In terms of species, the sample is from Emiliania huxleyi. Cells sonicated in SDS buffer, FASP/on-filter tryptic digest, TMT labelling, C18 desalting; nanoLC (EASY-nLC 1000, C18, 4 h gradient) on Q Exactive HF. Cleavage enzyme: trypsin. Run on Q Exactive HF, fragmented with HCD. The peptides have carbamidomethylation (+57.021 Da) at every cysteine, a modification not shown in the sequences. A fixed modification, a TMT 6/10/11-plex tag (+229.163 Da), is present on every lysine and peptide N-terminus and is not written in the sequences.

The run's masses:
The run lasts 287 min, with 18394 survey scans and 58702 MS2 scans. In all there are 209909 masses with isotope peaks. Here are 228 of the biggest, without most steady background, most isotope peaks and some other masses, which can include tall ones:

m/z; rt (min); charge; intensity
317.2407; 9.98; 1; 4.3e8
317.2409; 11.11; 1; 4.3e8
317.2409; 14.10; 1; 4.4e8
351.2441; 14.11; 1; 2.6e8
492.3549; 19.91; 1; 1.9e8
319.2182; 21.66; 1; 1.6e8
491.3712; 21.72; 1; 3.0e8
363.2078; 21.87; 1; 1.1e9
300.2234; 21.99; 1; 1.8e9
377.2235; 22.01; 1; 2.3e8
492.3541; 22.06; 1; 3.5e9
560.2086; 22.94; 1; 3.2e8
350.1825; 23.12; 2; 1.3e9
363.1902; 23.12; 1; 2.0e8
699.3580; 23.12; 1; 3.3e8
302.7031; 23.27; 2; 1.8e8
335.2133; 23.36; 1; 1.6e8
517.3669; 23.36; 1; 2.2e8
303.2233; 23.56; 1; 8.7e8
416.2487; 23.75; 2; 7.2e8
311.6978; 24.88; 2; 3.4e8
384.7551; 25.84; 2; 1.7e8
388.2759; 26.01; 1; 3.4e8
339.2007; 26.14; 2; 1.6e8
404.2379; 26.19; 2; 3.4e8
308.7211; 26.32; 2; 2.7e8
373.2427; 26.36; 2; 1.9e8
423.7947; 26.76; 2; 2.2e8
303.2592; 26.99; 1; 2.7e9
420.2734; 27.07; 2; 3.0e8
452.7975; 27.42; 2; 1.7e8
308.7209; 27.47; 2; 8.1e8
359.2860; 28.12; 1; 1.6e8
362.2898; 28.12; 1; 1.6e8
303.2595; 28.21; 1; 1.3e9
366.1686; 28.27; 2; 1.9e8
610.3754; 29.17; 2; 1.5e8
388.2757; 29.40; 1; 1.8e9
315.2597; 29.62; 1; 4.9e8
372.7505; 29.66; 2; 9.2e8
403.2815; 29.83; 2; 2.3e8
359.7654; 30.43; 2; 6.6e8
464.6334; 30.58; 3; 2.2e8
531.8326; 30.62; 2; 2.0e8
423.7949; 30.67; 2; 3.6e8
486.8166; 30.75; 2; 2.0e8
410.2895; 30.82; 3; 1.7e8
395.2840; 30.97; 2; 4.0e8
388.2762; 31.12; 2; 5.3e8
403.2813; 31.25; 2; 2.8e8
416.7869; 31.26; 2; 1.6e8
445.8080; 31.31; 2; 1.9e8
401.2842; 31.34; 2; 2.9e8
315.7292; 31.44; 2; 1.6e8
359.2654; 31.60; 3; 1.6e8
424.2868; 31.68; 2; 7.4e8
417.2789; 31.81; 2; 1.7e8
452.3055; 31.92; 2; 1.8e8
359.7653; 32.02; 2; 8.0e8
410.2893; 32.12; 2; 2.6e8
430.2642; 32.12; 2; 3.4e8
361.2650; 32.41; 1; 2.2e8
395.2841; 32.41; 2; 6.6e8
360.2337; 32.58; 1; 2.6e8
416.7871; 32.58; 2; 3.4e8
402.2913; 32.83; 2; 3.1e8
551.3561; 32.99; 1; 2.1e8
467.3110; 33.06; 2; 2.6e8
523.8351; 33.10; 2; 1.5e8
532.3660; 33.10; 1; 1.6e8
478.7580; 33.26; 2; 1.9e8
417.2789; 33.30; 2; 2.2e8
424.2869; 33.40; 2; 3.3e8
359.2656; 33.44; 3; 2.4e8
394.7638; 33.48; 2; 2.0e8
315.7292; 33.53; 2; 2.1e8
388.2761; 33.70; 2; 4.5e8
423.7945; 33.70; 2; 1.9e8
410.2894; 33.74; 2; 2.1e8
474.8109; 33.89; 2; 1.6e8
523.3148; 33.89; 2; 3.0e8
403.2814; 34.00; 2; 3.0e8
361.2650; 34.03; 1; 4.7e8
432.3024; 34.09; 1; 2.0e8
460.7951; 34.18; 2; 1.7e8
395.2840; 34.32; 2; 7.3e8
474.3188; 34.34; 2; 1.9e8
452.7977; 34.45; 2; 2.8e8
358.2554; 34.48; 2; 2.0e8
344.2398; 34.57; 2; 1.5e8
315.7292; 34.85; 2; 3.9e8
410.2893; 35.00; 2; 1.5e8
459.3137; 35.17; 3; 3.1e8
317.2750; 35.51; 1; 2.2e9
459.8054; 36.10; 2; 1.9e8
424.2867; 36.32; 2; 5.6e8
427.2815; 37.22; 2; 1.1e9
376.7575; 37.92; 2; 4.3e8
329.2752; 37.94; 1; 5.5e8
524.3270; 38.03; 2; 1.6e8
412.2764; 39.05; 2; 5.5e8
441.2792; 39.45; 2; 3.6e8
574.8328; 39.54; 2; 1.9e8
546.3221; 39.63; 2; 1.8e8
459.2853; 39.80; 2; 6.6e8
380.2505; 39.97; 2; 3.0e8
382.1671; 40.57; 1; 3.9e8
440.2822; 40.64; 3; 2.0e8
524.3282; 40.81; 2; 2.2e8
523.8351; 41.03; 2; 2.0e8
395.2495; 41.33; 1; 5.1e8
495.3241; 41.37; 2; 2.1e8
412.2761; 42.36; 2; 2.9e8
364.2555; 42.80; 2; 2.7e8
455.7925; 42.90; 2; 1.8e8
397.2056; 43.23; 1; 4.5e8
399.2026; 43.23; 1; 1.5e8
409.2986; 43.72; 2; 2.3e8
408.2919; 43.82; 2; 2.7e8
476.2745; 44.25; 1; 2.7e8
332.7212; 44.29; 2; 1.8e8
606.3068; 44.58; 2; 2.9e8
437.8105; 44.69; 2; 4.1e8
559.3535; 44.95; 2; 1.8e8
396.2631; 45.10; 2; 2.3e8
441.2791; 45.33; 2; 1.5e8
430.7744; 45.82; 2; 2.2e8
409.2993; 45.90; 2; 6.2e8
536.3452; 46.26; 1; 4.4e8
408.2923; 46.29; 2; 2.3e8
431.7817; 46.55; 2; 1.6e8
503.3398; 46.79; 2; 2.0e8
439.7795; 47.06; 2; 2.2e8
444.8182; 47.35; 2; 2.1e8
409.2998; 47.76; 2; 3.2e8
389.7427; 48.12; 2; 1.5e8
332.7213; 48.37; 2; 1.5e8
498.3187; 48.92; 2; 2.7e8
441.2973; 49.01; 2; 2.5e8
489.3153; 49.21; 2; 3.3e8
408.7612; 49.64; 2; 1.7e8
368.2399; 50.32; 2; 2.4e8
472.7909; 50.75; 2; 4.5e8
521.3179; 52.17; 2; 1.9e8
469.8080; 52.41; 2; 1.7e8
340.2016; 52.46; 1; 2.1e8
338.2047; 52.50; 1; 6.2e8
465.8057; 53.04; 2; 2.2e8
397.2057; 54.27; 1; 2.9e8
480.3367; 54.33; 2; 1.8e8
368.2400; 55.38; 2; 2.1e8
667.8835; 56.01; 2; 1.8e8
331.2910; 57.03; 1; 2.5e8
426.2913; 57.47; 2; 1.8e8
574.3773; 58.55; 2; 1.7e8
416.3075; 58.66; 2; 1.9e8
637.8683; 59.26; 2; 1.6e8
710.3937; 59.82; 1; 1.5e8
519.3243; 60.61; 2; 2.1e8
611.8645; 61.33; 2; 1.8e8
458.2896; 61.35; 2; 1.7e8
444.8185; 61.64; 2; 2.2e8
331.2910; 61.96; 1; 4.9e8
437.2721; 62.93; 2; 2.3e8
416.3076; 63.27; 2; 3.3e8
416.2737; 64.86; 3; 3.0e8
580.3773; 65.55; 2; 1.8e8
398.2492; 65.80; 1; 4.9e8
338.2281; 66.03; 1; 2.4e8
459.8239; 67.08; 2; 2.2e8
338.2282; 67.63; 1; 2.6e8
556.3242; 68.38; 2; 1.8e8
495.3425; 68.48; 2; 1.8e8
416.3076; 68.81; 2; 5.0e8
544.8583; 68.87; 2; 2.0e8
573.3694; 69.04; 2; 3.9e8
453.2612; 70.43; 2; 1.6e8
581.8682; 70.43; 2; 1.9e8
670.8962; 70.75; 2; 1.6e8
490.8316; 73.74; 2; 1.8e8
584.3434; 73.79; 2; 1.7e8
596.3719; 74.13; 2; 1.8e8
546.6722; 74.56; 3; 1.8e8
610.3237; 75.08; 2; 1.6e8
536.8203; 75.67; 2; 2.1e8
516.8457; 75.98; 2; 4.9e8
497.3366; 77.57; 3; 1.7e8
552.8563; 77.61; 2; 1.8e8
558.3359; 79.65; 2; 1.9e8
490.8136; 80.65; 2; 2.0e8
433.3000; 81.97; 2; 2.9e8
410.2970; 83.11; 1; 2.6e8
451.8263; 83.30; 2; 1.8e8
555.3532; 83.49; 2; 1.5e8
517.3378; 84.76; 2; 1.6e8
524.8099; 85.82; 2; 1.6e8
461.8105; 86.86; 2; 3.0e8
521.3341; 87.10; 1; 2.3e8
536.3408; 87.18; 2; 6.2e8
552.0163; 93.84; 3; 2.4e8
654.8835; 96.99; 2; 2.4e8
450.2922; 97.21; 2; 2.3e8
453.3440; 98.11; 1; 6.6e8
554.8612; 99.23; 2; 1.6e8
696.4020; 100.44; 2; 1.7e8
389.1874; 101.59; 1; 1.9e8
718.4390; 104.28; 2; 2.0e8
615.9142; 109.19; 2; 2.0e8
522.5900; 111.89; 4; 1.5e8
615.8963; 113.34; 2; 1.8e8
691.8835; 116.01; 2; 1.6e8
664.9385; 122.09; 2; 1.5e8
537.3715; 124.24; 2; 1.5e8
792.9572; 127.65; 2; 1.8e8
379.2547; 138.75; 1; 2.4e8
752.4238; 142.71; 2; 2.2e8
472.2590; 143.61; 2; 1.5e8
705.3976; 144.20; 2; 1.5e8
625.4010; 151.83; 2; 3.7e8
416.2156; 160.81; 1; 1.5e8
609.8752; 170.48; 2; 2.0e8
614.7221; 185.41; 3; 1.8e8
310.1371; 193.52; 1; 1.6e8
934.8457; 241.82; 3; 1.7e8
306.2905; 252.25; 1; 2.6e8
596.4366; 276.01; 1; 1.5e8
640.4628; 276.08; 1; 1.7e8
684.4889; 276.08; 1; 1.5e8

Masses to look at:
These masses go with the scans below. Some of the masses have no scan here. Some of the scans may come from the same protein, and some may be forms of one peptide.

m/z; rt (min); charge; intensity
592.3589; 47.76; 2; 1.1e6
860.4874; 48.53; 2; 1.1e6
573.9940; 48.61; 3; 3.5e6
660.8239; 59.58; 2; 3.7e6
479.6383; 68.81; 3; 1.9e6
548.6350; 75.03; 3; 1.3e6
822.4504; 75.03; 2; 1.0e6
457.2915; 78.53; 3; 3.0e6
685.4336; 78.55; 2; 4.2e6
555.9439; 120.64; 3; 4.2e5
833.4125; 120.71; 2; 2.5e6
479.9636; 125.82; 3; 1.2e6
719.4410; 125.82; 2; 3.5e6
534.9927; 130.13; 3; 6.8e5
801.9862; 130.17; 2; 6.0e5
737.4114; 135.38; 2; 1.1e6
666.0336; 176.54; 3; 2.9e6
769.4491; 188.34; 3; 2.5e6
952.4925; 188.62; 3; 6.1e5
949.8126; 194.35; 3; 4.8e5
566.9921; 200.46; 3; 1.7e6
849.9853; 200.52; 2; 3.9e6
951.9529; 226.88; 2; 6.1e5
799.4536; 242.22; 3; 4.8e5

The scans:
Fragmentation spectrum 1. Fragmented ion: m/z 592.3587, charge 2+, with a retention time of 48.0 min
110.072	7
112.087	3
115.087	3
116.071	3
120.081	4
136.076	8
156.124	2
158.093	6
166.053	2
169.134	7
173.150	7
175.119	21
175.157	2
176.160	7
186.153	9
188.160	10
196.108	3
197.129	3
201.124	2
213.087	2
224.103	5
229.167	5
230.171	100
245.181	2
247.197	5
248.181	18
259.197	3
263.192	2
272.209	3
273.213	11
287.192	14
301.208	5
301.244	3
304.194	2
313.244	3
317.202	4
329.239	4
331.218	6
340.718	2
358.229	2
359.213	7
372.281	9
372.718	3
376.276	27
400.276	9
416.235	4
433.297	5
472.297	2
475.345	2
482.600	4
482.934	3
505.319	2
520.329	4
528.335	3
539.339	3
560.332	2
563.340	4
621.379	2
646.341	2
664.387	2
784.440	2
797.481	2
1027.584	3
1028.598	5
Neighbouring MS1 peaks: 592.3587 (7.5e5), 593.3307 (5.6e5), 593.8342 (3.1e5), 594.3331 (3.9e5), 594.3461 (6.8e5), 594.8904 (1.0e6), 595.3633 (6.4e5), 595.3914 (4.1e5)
Ion assignments:
136.076: imm(Y)
230.171: tag ion
259.197: a1
287.192: b1
372.281: a2
376.276: y1
400.276: b2
433.297: y2
520.329: y3
563.340: b3
621.379: y4
664.387: b4
784.440: y5
Candidates:
#1 GIYTSGK (prob. 98%)

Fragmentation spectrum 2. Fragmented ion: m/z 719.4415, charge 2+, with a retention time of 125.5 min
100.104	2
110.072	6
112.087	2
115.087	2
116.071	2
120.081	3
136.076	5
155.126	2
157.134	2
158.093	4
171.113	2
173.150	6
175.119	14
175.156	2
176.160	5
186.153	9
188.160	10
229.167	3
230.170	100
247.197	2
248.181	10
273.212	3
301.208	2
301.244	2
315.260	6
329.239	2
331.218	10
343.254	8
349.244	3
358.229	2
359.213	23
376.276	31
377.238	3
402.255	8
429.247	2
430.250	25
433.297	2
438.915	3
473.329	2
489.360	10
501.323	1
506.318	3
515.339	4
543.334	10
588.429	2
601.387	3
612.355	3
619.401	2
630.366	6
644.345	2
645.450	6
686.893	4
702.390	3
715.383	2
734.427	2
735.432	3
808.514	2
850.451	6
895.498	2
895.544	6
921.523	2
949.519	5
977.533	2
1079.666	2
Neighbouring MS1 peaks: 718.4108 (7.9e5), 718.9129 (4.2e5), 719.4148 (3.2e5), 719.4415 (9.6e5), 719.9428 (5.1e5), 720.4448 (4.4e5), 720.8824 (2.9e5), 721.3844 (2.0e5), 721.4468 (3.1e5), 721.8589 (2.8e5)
Ion assignments:
136.076: imm(Y)
230.170: tag ion
331.218: a1
359.213: b1
376.276: y1
402.255: a2
430.250: b2
489.360: y2
515.339: a3
543.334: b3
588.429: y3
612.355: b4-H2O
630.366: b4
645.450: y4
808.514: y5
850.451: b6
895.544: y6
921.523: a7
949.519: b7
1079.666: y8
Candidates:
#1 EAISYGVIK (prob. 99%)

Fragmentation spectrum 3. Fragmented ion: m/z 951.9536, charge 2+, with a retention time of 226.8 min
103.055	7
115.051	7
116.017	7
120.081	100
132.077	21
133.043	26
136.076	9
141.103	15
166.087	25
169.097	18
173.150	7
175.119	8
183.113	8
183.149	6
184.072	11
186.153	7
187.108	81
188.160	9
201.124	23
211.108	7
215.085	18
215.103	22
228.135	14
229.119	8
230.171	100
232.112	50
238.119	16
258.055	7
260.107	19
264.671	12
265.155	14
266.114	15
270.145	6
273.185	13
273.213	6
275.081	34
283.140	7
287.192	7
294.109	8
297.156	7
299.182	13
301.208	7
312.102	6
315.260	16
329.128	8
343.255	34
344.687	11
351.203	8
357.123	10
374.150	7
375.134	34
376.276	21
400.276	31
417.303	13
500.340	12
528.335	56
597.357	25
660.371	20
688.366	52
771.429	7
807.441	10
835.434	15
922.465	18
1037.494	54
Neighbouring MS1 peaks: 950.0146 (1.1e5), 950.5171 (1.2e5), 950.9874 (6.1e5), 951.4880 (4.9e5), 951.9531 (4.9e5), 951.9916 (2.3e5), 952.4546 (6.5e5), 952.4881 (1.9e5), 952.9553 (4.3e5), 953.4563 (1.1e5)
Ion assignments:
120.081: imm(F)
133.043: imm(C(cam))
166.087: y1
230.171: tag ion
265.155: y2
315.260: a1
343.255: b1
374.150: int NCV
375.134: int CVD
400.276: b2
500.340: a3
528.335: b3
660.371: a4
688.366: b4
807.441: a5
835.434: b5
922.465: b6
1037.494: b7
Candidates:
#1 LGQCFSDLNCVDVF (prob. 95%)

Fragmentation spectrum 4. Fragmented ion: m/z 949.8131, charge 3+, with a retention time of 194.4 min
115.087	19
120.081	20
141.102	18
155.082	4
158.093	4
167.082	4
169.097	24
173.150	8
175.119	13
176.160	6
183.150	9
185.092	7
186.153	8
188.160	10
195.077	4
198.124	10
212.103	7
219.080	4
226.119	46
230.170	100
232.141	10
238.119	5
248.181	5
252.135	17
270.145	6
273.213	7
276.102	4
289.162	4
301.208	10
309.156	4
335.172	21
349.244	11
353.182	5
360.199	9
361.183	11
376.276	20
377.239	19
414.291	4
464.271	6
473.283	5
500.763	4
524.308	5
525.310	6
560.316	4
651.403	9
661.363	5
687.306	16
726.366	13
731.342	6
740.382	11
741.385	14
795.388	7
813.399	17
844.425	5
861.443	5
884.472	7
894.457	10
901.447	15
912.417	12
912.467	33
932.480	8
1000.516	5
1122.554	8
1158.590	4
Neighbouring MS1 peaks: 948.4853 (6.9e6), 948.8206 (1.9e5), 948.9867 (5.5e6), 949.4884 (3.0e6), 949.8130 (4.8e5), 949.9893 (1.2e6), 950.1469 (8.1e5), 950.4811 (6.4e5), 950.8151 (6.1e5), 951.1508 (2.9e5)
Ion assignments:
120.081: imm(F)
158.093: y1-NH3
175.119: y1
230.170: tag ion
232.141: y2
252.135: int PAT-H2O
270.145: int PAT
273.213: a1
301.208: b1
361.183: y3
464.271: b2
661.363: int PQPLPQ
687.306: y6
726.366: b4
795.388: b5-H2O
813.399: b5
884.472: a6
894.457: b6-H2O
912.417: y8
912.467: b6
1122.554: y10
Candidates:
#1 AYFDSVPATTAFPQPLPQPNDEGR (prob. 90%)

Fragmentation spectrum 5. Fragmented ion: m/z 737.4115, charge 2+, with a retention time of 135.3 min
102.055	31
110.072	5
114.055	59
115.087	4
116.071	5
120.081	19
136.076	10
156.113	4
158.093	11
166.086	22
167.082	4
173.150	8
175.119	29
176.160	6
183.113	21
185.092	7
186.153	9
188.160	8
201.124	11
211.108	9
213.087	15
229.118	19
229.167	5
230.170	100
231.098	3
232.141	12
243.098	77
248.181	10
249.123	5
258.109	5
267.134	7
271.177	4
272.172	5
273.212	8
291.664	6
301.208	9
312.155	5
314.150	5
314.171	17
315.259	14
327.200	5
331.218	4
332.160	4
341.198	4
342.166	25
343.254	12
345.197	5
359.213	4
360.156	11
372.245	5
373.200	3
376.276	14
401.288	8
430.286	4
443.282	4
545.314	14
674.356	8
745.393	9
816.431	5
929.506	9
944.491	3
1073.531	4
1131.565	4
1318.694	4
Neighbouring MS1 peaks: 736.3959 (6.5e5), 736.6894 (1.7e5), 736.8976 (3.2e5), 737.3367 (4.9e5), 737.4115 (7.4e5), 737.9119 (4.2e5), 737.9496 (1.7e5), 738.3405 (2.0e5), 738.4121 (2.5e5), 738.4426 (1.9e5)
Ion assignments:
102.055: imm(E)
158.093: y1-NH3
175.119: y1
230.170: tag ion
271.177: y2-NH3
315.259: a1
343.254: b1
401.288: y3
430.286: b2
545.314: b3
674.356: b4
745.393: b5
816.431: b6
929.506: y8
944.491: b7
1073.531: b8
1131.565: y10
Candidates:
#1 ISDEAAQELIR (prob. 99%)

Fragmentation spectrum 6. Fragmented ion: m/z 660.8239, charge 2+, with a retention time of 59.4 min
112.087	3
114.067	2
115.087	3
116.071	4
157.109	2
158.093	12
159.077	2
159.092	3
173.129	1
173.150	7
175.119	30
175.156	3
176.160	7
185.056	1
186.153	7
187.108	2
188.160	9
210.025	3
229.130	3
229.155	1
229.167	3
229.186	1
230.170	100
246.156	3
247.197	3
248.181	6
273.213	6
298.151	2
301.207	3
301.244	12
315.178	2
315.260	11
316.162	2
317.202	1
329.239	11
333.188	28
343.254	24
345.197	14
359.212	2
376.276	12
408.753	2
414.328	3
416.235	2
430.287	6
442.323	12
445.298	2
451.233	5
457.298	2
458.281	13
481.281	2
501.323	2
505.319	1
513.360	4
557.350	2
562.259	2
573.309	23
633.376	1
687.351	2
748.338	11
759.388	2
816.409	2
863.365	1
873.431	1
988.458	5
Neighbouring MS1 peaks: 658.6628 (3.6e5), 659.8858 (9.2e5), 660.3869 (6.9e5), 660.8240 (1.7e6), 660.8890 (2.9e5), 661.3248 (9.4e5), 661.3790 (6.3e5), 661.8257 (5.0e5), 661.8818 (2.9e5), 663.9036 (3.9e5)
Ion assignments:
112.087: imm(R-NH3)
157.109: y1-H2O
158.093: y1-NH3
159.092: imm(W)
175.119: y1
229.130: y2-NH3
230.170: tag ion
246.156: y2
301.244: a1
315.178: y3-H2O
316.162: y3-NH3
329.239: b1
333.188: y3
430.287: a2
458.281: b2
562.259: y6
573.309: b3
748.338: y7
759.388: b4
816.409: b5
863.365: y8
873.431: b6
988.458: b7
Candidates:
#1 VEDWGGDSAR (prob. 99%)

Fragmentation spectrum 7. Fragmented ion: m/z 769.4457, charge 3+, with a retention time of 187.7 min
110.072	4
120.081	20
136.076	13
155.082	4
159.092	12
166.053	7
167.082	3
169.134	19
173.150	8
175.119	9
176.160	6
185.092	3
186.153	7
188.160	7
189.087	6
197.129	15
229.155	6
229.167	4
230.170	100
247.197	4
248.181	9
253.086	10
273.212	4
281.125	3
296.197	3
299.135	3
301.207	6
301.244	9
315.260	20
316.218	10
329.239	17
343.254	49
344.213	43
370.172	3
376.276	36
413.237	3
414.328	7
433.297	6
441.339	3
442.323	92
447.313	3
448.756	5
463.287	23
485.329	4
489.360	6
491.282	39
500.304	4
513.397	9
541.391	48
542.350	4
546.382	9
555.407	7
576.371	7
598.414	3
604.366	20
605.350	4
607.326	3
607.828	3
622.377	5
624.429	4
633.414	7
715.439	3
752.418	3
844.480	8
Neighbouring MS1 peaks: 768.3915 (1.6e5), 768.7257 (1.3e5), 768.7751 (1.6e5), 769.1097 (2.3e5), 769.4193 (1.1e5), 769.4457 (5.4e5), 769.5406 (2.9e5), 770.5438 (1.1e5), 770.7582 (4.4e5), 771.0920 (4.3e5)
Ion assignments:
136.076: imm(Y)
230.170: tag ion
281.125: int PSN-H2O
296.197: int PVV
299.135: int PSN
301.244: a1
329.239: b1
370.172: int PSNA
376.276: y1
414.328: a2
442.323: b2
489.360: y2
546.382: y3
555.407: b3
633.414: y4
715.439: b4
844.480: b5
Candidates:
#1 VLLCEPSNAPVVYSGIK as its M+2 isotope (prob. 99%)

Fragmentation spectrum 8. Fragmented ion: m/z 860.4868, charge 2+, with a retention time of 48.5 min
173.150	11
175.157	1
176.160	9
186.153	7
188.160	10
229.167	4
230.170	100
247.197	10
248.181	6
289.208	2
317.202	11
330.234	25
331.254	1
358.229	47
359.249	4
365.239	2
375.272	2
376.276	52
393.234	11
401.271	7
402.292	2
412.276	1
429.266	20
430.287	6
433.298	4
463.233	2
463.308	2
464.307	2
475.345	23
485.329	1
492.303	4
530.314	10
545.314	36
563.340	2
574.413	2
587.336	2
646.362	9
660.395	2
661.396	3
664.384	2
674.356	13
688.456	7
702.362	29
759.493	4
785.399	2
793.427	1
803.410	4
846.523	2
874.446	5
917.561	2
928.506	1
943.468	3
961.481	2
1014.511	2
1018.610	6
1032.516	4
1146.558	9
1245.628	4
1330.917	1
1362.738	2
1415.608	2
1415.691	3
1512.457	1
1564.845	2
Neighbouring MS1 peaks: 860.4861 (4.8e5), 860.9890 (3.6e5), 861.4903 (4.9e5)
Ion assignments:
230.170: tag ion
330.234: a1
358.229: b1
359.249: y1-NH3
376.276: y1
401.271: a2
429.266: b2
475.345: y2
530.314: b3
574.413: y3
587.336: b4
646.362: y11++
688.456: y4
702.362: b5
759.493: y5
785.399: b6-H2O
803.410: b6
846.523: y6
874.446: b7
917.561: y7
943.468: b8-H2O
961.481: b8
1014.511: b9-H2O
1018.610: y8
1032.516: b9
1146.558: b10
1245.628: b11
1362.738: y12
Candidates:
#1 QATGDTASANVVK (prob. 99%)

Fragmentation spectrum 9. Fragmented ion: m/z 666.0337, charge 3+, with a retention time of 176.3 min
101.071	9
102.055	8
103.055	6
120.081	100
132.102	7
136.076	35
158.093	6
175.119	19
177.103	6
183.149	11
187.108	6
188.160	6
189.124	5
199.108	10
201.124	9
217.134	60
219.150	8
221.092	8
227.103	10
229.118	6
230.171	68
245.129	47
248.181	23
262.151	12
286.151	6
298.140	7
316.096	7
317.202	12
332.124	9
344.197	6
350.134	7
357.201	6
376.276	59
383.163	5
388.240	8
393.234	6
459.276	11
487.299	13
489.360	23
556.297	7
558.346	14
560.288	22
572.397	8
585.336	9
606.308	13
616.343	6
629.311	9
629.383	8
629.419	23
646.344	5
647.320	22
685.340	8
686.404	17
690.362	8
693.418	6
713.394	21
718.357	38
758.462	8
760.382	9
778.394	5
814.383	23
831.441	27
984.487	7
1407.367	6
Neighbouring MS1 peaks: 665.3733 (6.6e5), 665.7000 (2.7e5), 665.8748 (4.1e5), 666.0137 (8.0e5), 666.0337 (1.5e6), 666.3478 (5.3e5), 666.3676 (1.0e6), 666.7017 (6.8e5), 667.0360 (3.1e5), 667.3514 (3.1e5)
Ion assignments: no ion series assigned
Candidates: none found

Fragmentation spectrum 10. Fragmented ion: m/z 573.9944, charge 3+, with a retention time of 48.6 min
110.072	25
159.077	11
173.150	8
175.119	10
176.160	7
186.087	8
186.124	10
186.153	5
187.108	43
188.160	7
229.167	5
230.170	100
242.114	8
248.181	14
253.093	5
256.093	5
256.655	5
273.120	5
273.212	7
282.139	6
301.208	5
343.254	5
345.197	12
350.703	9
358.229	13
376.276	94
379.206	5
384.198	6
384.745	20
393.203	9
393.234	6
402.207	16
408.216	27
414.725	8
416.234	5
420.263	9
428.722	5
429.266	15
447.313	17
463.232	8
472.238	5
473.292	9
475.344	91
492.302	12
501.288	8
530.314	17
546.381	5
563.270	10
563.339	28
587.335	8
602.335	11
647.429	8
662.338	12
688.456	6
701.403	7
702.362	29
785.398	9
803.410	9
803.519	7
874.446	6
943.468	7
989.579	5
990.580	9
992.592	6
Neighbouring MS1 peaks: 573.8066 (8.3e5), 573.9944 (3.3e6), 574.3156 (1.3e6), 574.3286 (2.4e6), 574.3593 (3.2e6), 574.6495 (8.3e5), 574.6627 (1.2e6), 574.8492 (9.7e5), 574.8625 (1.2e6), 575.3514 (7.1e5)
Same neutral mass as scan 8, in a different charge state and at about the same time. Recurring here: that scan's b3, b4, b5, b6, b7, y1, y2 and y4.
Ion assignments:
230.170: tag ion
273.120: int SAN
358.229: b1
376.276: y1
429.266: b2
475.344: y2
530.314: b3
587.335: b4
688.456: y4
702.362: b5
785.398: b6-H2O
803.410: b6
874.446: b7
943.468: b8-H2O
Candidates:
#1 QATGDTASANVVK (prob. 99%)

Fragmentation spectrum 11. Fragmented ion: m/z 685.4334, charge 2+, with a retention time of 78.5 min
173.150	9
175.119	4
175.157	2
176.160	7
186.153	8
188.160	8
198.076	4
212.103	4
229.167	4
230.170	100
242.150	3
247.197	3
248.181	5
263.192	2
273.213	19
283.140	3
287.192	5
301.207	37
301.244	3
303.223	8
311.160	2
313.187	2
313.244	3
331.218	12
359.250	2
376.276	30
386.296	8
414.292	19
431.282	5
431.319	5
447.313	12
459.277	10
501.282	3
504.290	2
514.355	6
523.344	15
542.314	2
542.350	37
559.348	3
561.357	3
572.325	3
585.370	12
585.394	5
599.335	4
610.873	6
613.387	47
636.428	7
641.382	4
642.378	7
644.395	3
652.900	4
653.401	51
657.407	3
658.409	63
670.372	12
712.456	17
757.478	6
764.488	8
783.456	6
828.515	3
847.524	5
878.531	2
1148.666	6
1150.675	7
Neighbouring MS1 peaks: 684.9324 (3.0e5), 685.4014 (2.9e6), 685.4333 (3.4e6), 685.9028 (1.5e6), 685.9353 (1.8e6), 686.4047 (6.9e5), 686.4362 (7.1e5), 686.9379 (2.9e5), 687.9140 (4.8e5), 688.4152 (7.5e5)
Ion assignments:
212.103: int PN
230.170: tag ion
242.150: int LQ
273.213: a1
283.140: int PNA
301.207: b1
313.187: int LQA
359.250: y1-NH3
376.276: y1
386.296: a2
414.292: b2
447.313: y2
514.355: a3
542.350: b3
561.357: y3
585.394: a4
613.387: b4
641.382: y4-NH3
658.409: y4
712.456: b5
757.478: y5
828.515: y6
Candidates:
#1 ALQAVPNAK (prob. 99%)

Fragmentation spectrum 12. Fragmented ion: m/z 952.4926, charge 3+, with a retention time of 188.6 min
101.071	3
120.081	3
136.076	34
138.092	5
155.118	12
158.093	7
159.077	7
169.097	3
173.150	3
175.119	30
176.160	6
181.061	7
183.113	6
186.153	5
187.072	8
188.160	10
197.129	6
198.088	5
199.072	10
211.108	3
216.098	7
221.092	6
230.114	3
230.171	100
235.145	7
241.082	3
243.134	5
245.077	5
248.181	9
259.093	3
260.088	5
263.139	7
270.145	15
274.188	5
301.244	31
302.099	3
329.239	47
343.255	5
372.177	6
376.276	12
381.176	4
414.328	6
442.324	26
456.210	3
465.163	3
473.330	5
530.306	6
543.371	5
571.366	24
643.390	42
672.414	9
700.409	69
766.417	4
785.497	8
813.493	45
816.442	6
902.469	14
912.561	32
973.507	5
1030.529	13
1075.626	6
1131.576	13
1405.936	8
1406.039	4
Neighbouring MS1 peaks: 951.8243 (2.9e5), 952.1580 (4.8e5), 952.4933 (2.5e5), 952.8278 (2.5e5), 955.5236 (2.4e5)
Ion assignments: no ion series assigned
Candidates: no peptide assigned

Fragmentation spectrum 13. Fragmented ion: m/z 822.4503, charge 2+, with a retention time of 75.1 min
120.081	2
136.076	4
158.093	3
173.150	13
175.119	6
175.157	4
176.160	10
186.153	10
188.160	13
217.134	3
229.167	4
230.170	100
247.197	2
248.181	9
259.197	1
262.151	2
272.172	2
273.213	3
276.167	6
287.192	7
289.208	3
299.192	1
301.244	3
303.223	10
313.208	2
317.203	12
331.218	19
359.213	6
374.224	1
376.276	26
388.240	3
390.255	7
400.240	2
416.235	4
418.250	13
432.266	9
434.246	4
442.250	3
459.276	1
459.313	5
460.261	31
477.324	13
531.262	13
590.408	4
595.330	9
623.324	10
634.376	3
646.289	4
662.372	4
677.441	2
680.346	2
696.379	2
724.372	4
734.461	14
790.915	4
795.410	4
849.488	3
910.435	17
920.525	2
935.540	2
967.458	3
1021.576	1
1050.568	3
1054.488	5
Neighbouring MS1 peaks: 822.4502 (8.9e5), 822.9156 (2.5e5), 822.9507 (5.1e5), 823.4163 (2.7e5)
Ion assignments:
136.076: imm(Y)
230.170: tag ion
303.223: a1
331.218: b1
376.276: y1
432.266: a2
442.250: b2-H2O
459.313: y2-H2O
460.261: b2
477.324: y2
590.408: y3
595.330: a3
623.324: b3
677.441: y4
696.379: a4
724.372: b4
734.461: y5
795.410: b5
849.488: y6
910.435: b6
920.525: y7
967.458: b7
1021.576: y8
1054.488: b8
Candidates:
#1 TEYTADGSITK (prob. 99%)

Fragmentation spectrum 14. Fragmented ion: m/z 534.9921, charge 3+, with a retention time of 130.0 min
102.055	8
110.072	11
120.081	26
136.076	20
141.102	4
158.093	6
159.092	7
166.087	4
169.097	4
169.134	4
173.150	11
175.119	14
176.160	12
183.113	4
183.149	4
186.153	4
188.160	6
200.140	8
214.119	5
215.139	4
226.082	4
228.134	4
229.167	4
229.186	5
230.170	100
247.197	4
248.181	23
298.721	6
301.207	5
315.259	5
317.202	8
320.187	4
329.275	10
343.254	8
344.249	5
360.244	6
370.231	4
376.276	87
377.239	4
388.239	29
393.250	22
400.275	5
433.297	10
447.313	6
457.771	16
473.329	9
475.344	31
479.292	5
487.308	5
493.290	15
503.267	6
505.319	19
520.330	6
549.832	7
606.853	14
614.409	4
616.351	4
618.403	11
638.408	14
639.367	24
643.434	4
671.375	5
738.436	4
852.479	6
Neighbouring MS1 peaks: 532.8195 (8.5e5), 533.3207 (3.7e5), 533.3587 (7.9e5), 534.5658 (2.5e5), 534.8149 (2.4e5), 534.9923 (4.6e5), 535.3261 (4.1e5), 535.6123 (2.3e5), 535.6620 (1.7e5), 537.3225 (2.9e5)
Ion assignments:
136.076: imm(Y)
230.170: tag ion
317.202: b1
360.244: a2
370.231: b2-H2O
376.276: y1
388.239: b2
475.344: y2
638.408: y3
639.367: b5
738.436: b6
852.479: b7
Candidates:
#1 SAPPGVNIYVK (prob. 95%)

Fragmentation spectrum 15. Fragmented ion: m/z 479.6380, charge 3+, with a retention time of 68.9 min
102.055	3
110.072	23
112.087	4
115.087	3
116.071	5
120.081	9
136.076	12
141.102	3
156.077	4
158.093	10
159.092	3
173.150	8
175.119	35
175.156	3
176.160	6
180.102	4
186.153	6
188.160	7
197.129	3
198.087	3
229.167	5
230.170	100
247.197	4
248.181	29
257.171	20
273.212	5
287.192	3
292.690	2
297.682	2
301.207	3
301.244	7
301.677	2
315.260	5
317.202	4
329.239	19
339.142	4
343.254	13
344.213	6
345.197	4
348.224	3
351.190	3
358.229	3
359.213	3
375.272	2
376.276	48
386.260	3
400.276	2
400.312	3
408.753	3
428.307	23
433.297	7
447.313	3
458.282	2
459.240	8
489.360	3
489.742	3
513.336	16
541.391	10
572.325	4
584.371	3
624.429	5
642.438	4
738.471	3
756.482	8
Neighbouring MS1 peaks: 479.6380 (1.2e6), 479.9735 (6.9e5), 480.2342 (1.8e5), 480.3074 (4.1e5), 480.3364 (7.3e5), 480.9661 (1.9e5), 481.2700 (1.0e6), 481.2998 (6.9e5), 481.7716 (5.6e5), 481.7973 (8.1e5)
Ion assignments:
110.072: imm(H)
230.170: tag ion
257.171: y2++
292.690: y3++
301.244: a1
329.239: b1
376.276: y1
400.312: a2
428.307: b2
513.336: y2
541.391: b3
584.371: y3
624.429: b4-H2O
642.438: b4
738.471: b5-H2O
756.482: b5
Candidates:
#1 VVLTNPAHK (prob. 95%)

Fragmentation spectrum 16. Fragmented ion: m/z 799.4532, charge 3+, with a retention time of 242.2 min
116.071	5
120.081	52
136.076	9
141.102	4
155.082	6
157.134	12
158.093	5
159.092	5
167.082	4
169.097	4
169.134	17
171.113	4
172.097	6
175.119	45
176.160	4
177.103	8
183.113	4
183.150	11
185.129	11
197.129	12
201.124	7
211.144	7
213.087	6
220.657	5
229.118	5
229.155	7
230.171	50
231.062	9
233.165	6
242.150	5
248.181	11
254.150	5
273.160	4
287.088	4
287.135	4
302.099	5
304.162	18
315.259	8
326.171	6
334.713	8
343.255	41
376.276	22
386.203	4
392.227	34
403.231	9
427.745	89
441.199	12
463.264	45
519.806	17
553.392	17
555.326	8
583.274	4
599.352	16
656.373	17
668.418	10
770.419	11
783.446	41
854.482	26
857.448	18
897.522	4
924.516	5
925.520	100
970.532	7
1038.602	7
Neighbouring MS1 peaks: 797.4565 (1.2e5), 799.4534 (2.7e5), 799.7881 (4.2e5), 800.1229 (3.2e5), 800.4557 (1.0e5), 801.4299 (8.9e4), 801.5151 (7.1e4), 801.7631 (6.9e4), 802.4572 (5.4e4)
Ion assignments:
120.081: imm(F)
155.082: int GP
157.134: int AL-CO
158.093: y1-NH3
169.134: int PV-CO
171.113: int LG
175.119: y1
183.113: int LS-H2O
183.150: int PL-CO
185.129: int AL
197.129: int PV
201.124: int LS
211.144: int PL
229.118: int LD
230.171: tag ion
231.062: int DD
242.150: int ALG
254.150: int GPV
287.135: y2-NH3
302.099: int DDA
304.162: y2
315.259: a1
326.171: int PLD
343.255: b1
386.203: y3-NH3
403.231: y3
441.199: int PLDD
553.392: b3
583.274: int PLDDAA
599.352: y5
656.373: y6
668.418: b4
770.419: y7
783.446: b5
854.482: b6
857.448: y8
897.522: a7
925.520: b7
970.532: y9
1038.602: b8
Candidates:
#1 IPLDDAALALGFLSNGPVVER (prob. 99%)

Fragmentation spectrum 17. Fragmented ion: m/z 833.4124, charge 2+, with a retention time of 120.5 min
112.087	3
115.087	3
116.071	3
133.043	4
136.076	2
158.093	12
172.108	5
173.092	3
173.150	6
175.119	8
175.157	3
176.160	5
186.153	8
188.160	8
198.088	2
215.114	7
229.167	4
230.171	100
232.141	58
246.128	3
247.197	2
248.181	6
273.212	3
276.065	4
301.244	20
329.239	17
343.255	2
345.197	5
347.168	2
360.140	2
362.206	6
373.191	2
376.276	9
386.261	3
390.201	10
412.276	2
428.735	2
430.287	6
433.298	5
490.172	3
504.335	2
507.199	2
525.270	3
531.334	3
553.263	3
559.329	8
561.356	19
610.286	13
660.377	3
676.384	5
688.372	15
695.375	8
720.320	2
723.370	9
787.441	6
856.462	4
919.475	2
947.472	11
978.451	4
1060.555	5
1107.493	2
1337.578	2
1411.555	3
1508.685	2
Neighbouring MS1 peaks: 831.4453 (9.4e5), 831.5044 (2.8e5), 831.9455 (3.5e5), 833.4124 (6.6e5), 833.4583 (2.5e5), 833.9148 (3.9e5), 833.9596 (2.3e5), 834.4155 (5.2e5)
Ion assignments:
112.087: imm(R-NH3)
133.043: imm(C(cam))
158.093: y1-NH3
175.119: y1
215.114: y2-NH3
230.171: tag ion
232.141: y2
301.244: a1
329.239: b1
347.168: y3
360.140: int TEE
373.191: int VCL
412.276: b2-H2O
430.287: b2
490.172: y4-NH3
507.199: y4
531.334: a3
559.329: b3
660.377: a4
688.372: b4
787.441: b5
919.475: a6
947.472: b6
978.451: y8
1060.555: b7
1107.493: y9
1337.578: y11
Candidates:
#1 VTEEVCLVCDGR (prob. 99%)

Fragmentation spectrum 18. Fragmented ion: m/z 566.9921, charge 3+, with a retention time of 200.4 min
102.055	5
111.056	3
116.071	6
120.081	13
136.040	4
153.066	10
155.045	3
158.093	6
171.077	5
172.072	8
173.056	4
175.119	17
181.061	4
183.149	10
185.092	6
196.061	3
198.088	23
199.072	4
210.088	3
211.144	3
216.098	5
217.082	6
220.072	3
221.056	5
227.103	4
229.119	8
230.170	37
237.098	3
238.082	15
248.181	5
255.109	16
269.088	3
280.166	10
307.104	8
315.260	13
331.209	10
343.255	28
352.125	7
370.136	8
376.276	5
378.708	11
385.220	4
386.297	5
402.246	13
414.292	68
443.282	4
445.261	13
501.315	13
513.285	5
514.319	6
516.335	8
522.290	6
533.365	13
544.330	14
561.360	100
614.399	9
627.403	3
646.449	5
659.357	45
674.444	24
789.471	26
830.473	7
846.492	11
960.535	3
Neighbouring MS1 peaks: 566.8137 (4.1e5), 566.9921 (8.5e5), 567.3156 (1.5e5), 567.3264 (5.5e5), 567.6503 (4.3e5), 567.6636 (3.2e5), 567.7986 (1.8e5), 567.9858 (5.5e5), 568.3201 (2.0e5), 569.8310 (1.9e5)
Ion assignments:
102.055: imm(E)
158.093: y1-NH3
175.119: y1
230.170: tag ion
331.209: y3
385.220: y4-NH3
402.246: y4
445.261: b3
501.315: y5
516.335: a4
544.330: b4
614.399: y6
659.357: b5
830.473: y8
Candidates:
#1 GTGVDPLSELVAGVR (prob. 99%)

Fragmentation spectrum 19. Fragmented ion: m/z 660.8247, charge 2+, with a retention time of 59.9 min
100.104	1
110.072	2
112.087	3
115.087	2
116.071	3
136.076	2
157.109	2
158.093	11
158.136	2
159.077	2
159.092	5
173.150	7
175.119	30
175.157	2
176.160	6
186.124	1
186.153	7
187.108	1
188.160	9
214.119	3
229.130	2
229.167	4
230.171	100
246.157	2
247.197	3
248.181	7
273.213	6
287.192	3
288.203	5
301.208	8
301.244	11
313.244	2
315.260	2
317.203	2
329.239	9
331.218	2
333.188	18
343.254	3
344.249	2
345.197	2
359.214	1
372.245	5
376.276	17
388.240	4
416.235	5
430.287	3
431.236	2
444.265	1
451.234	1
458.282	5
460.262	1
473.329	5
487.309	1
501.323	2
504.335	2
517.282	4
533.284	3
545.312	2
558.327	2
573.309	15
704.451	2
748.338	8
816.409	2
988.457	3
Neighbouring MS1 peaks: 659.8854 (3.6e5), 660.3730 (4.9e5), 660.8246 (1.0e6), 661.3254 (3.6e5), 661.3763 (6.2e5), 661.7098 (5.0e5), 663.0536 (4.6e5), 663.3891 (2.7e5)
Same precursor as scan 6. Recurring here: scan 6's b2, b3, b5, b7, y1, y2, y3 and y7.
Ion assignments:
112.087: imm(R-NH3)
157.109: y1-H2O
158.093: y1-NH3
159.092: imm(W)
175.119: y1
229.130: y2-NH3
230.171: tag ion
246.157: y2
301.244: a1
329.239: b1
333.188: y3
430.287: a2
458.282: b2
545.312: a3
573.309: b3
748.338: y7
816.409: b5
988.457: b7
Candidates:
#1 VEDWGGDSAR (prob. 99%)

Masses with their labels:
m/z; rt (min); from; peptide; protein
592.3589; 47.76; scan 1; GIYTSGK; DNA replication licensing factor MCM4 (R1FPW8)
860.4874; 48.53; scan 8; QATGDTASANVVK; Uncharacterized protein (A0A7S3W6S8)
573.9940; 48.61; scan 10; QATGDTASANVVK; Uncharacterized protein (A0A7S3W6S8)
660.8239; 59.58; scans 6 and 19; VEDWGGDSAR; Uncharacterized protein (A0A7S3W6S8)
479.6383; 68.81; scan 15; VVLTNPAHK; Cysteine synthase (R1F849)
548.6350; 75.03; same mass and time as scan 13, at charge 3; TEYTADGSITK; Cysteine synthase (R1F849)
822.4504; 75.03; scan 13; TEYTADGSITK; Cysteine synthase (R1F849)
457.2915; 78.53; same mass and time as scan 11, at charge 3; ALQAVPNAK; fructose-bisphosphate aldolase (R1DCW4)
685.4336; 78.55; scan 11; ALQAVPNAK; fructose-bisphosphate aldolase (R1DCW4)
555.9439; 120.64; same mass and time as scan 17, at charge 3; VTEEVCLVCDGR; Uncharacterized protein (A0A7S3W6S8)
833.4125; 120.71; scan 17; VTEEVCLVCDGR; Uncharacterized protein (A0A7S3W6S8)
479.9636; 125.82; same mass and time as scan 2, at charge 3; EAISYGVIK; fructose-bisphosphate aldolase (R1DCW4)
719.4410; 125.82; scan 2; EAISYGVIK; fructose-bisphosphate aldolase (R1DCW4)
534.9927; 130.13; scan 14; SAPPGVNIYVK; Cysteine synthase (R1F849)
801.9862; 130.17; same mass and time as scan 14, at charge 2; SAPPGVNIYVK; Cysteine synthase (R1F849)
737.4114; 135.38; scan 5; ISDEAAQELIR; DNA replication licensing factor MCM4 (R1FPW8)
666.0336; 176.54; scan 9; unknown; -
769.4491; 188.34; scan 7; VLLCEPSNAPVVYSGIK as its M+2 isotope; Cysteine synthase (R1F849)
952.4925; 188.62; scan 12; unknown; -
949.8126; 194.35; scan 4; AYFDSVPATTAFPQPLPQPNDEGR; Cysteine synthase (R1F849)
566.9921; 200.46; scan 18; GTGVDPLSELVAGVR; Uncharacterized protein (A0A7S3W6S8)
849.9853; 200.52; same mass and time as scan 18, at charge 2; GTGVDPLSELVAGVR; Uncharacterized protein (A0A7S3W6S8)
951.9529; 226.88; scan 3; LGQCFSDLNCVDVF; fructose-bisphosphate aldolase (R1DCW4)
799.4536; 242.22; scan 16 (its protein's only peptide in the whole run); IPLDDAALALGFLSNGPVVER; Uncharacterized protein (A0A7S3S223) (rests on one peptide)

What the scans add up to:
- Scans 1 and 5: 2 peptides of DNA replication licensing factor MCM4 (EMIHUDRAFT_40909, R1FPW8). These scans cover residues 318-324 and 482-492 of its 629 residues.
- Scans 2, 3 and 11: 3 peptides of fructose-bisphosphate aldolase (EMIHUDRAFT_446487, R1DCW4). These scans cover residues 297-305, 368-376 and 437-450 of its 450 residues.
- Scans 4, 7, 13, 14 and 15: 5 peptides of Cysteine synthase (EMIHUDRAFT_442172, R1F849). These scans cover residues 37-47, 127-135, 213-240 and 352-375 of its 511 residues.
- Scans 6, 8, 10, 17, 18 and 19: 4 peptides of Uncharacterized protein (EHUX00137_LOCUS10439, A0A7S3W6S8). These scans cover residues 114-151 and 167-178 of its 206 residues.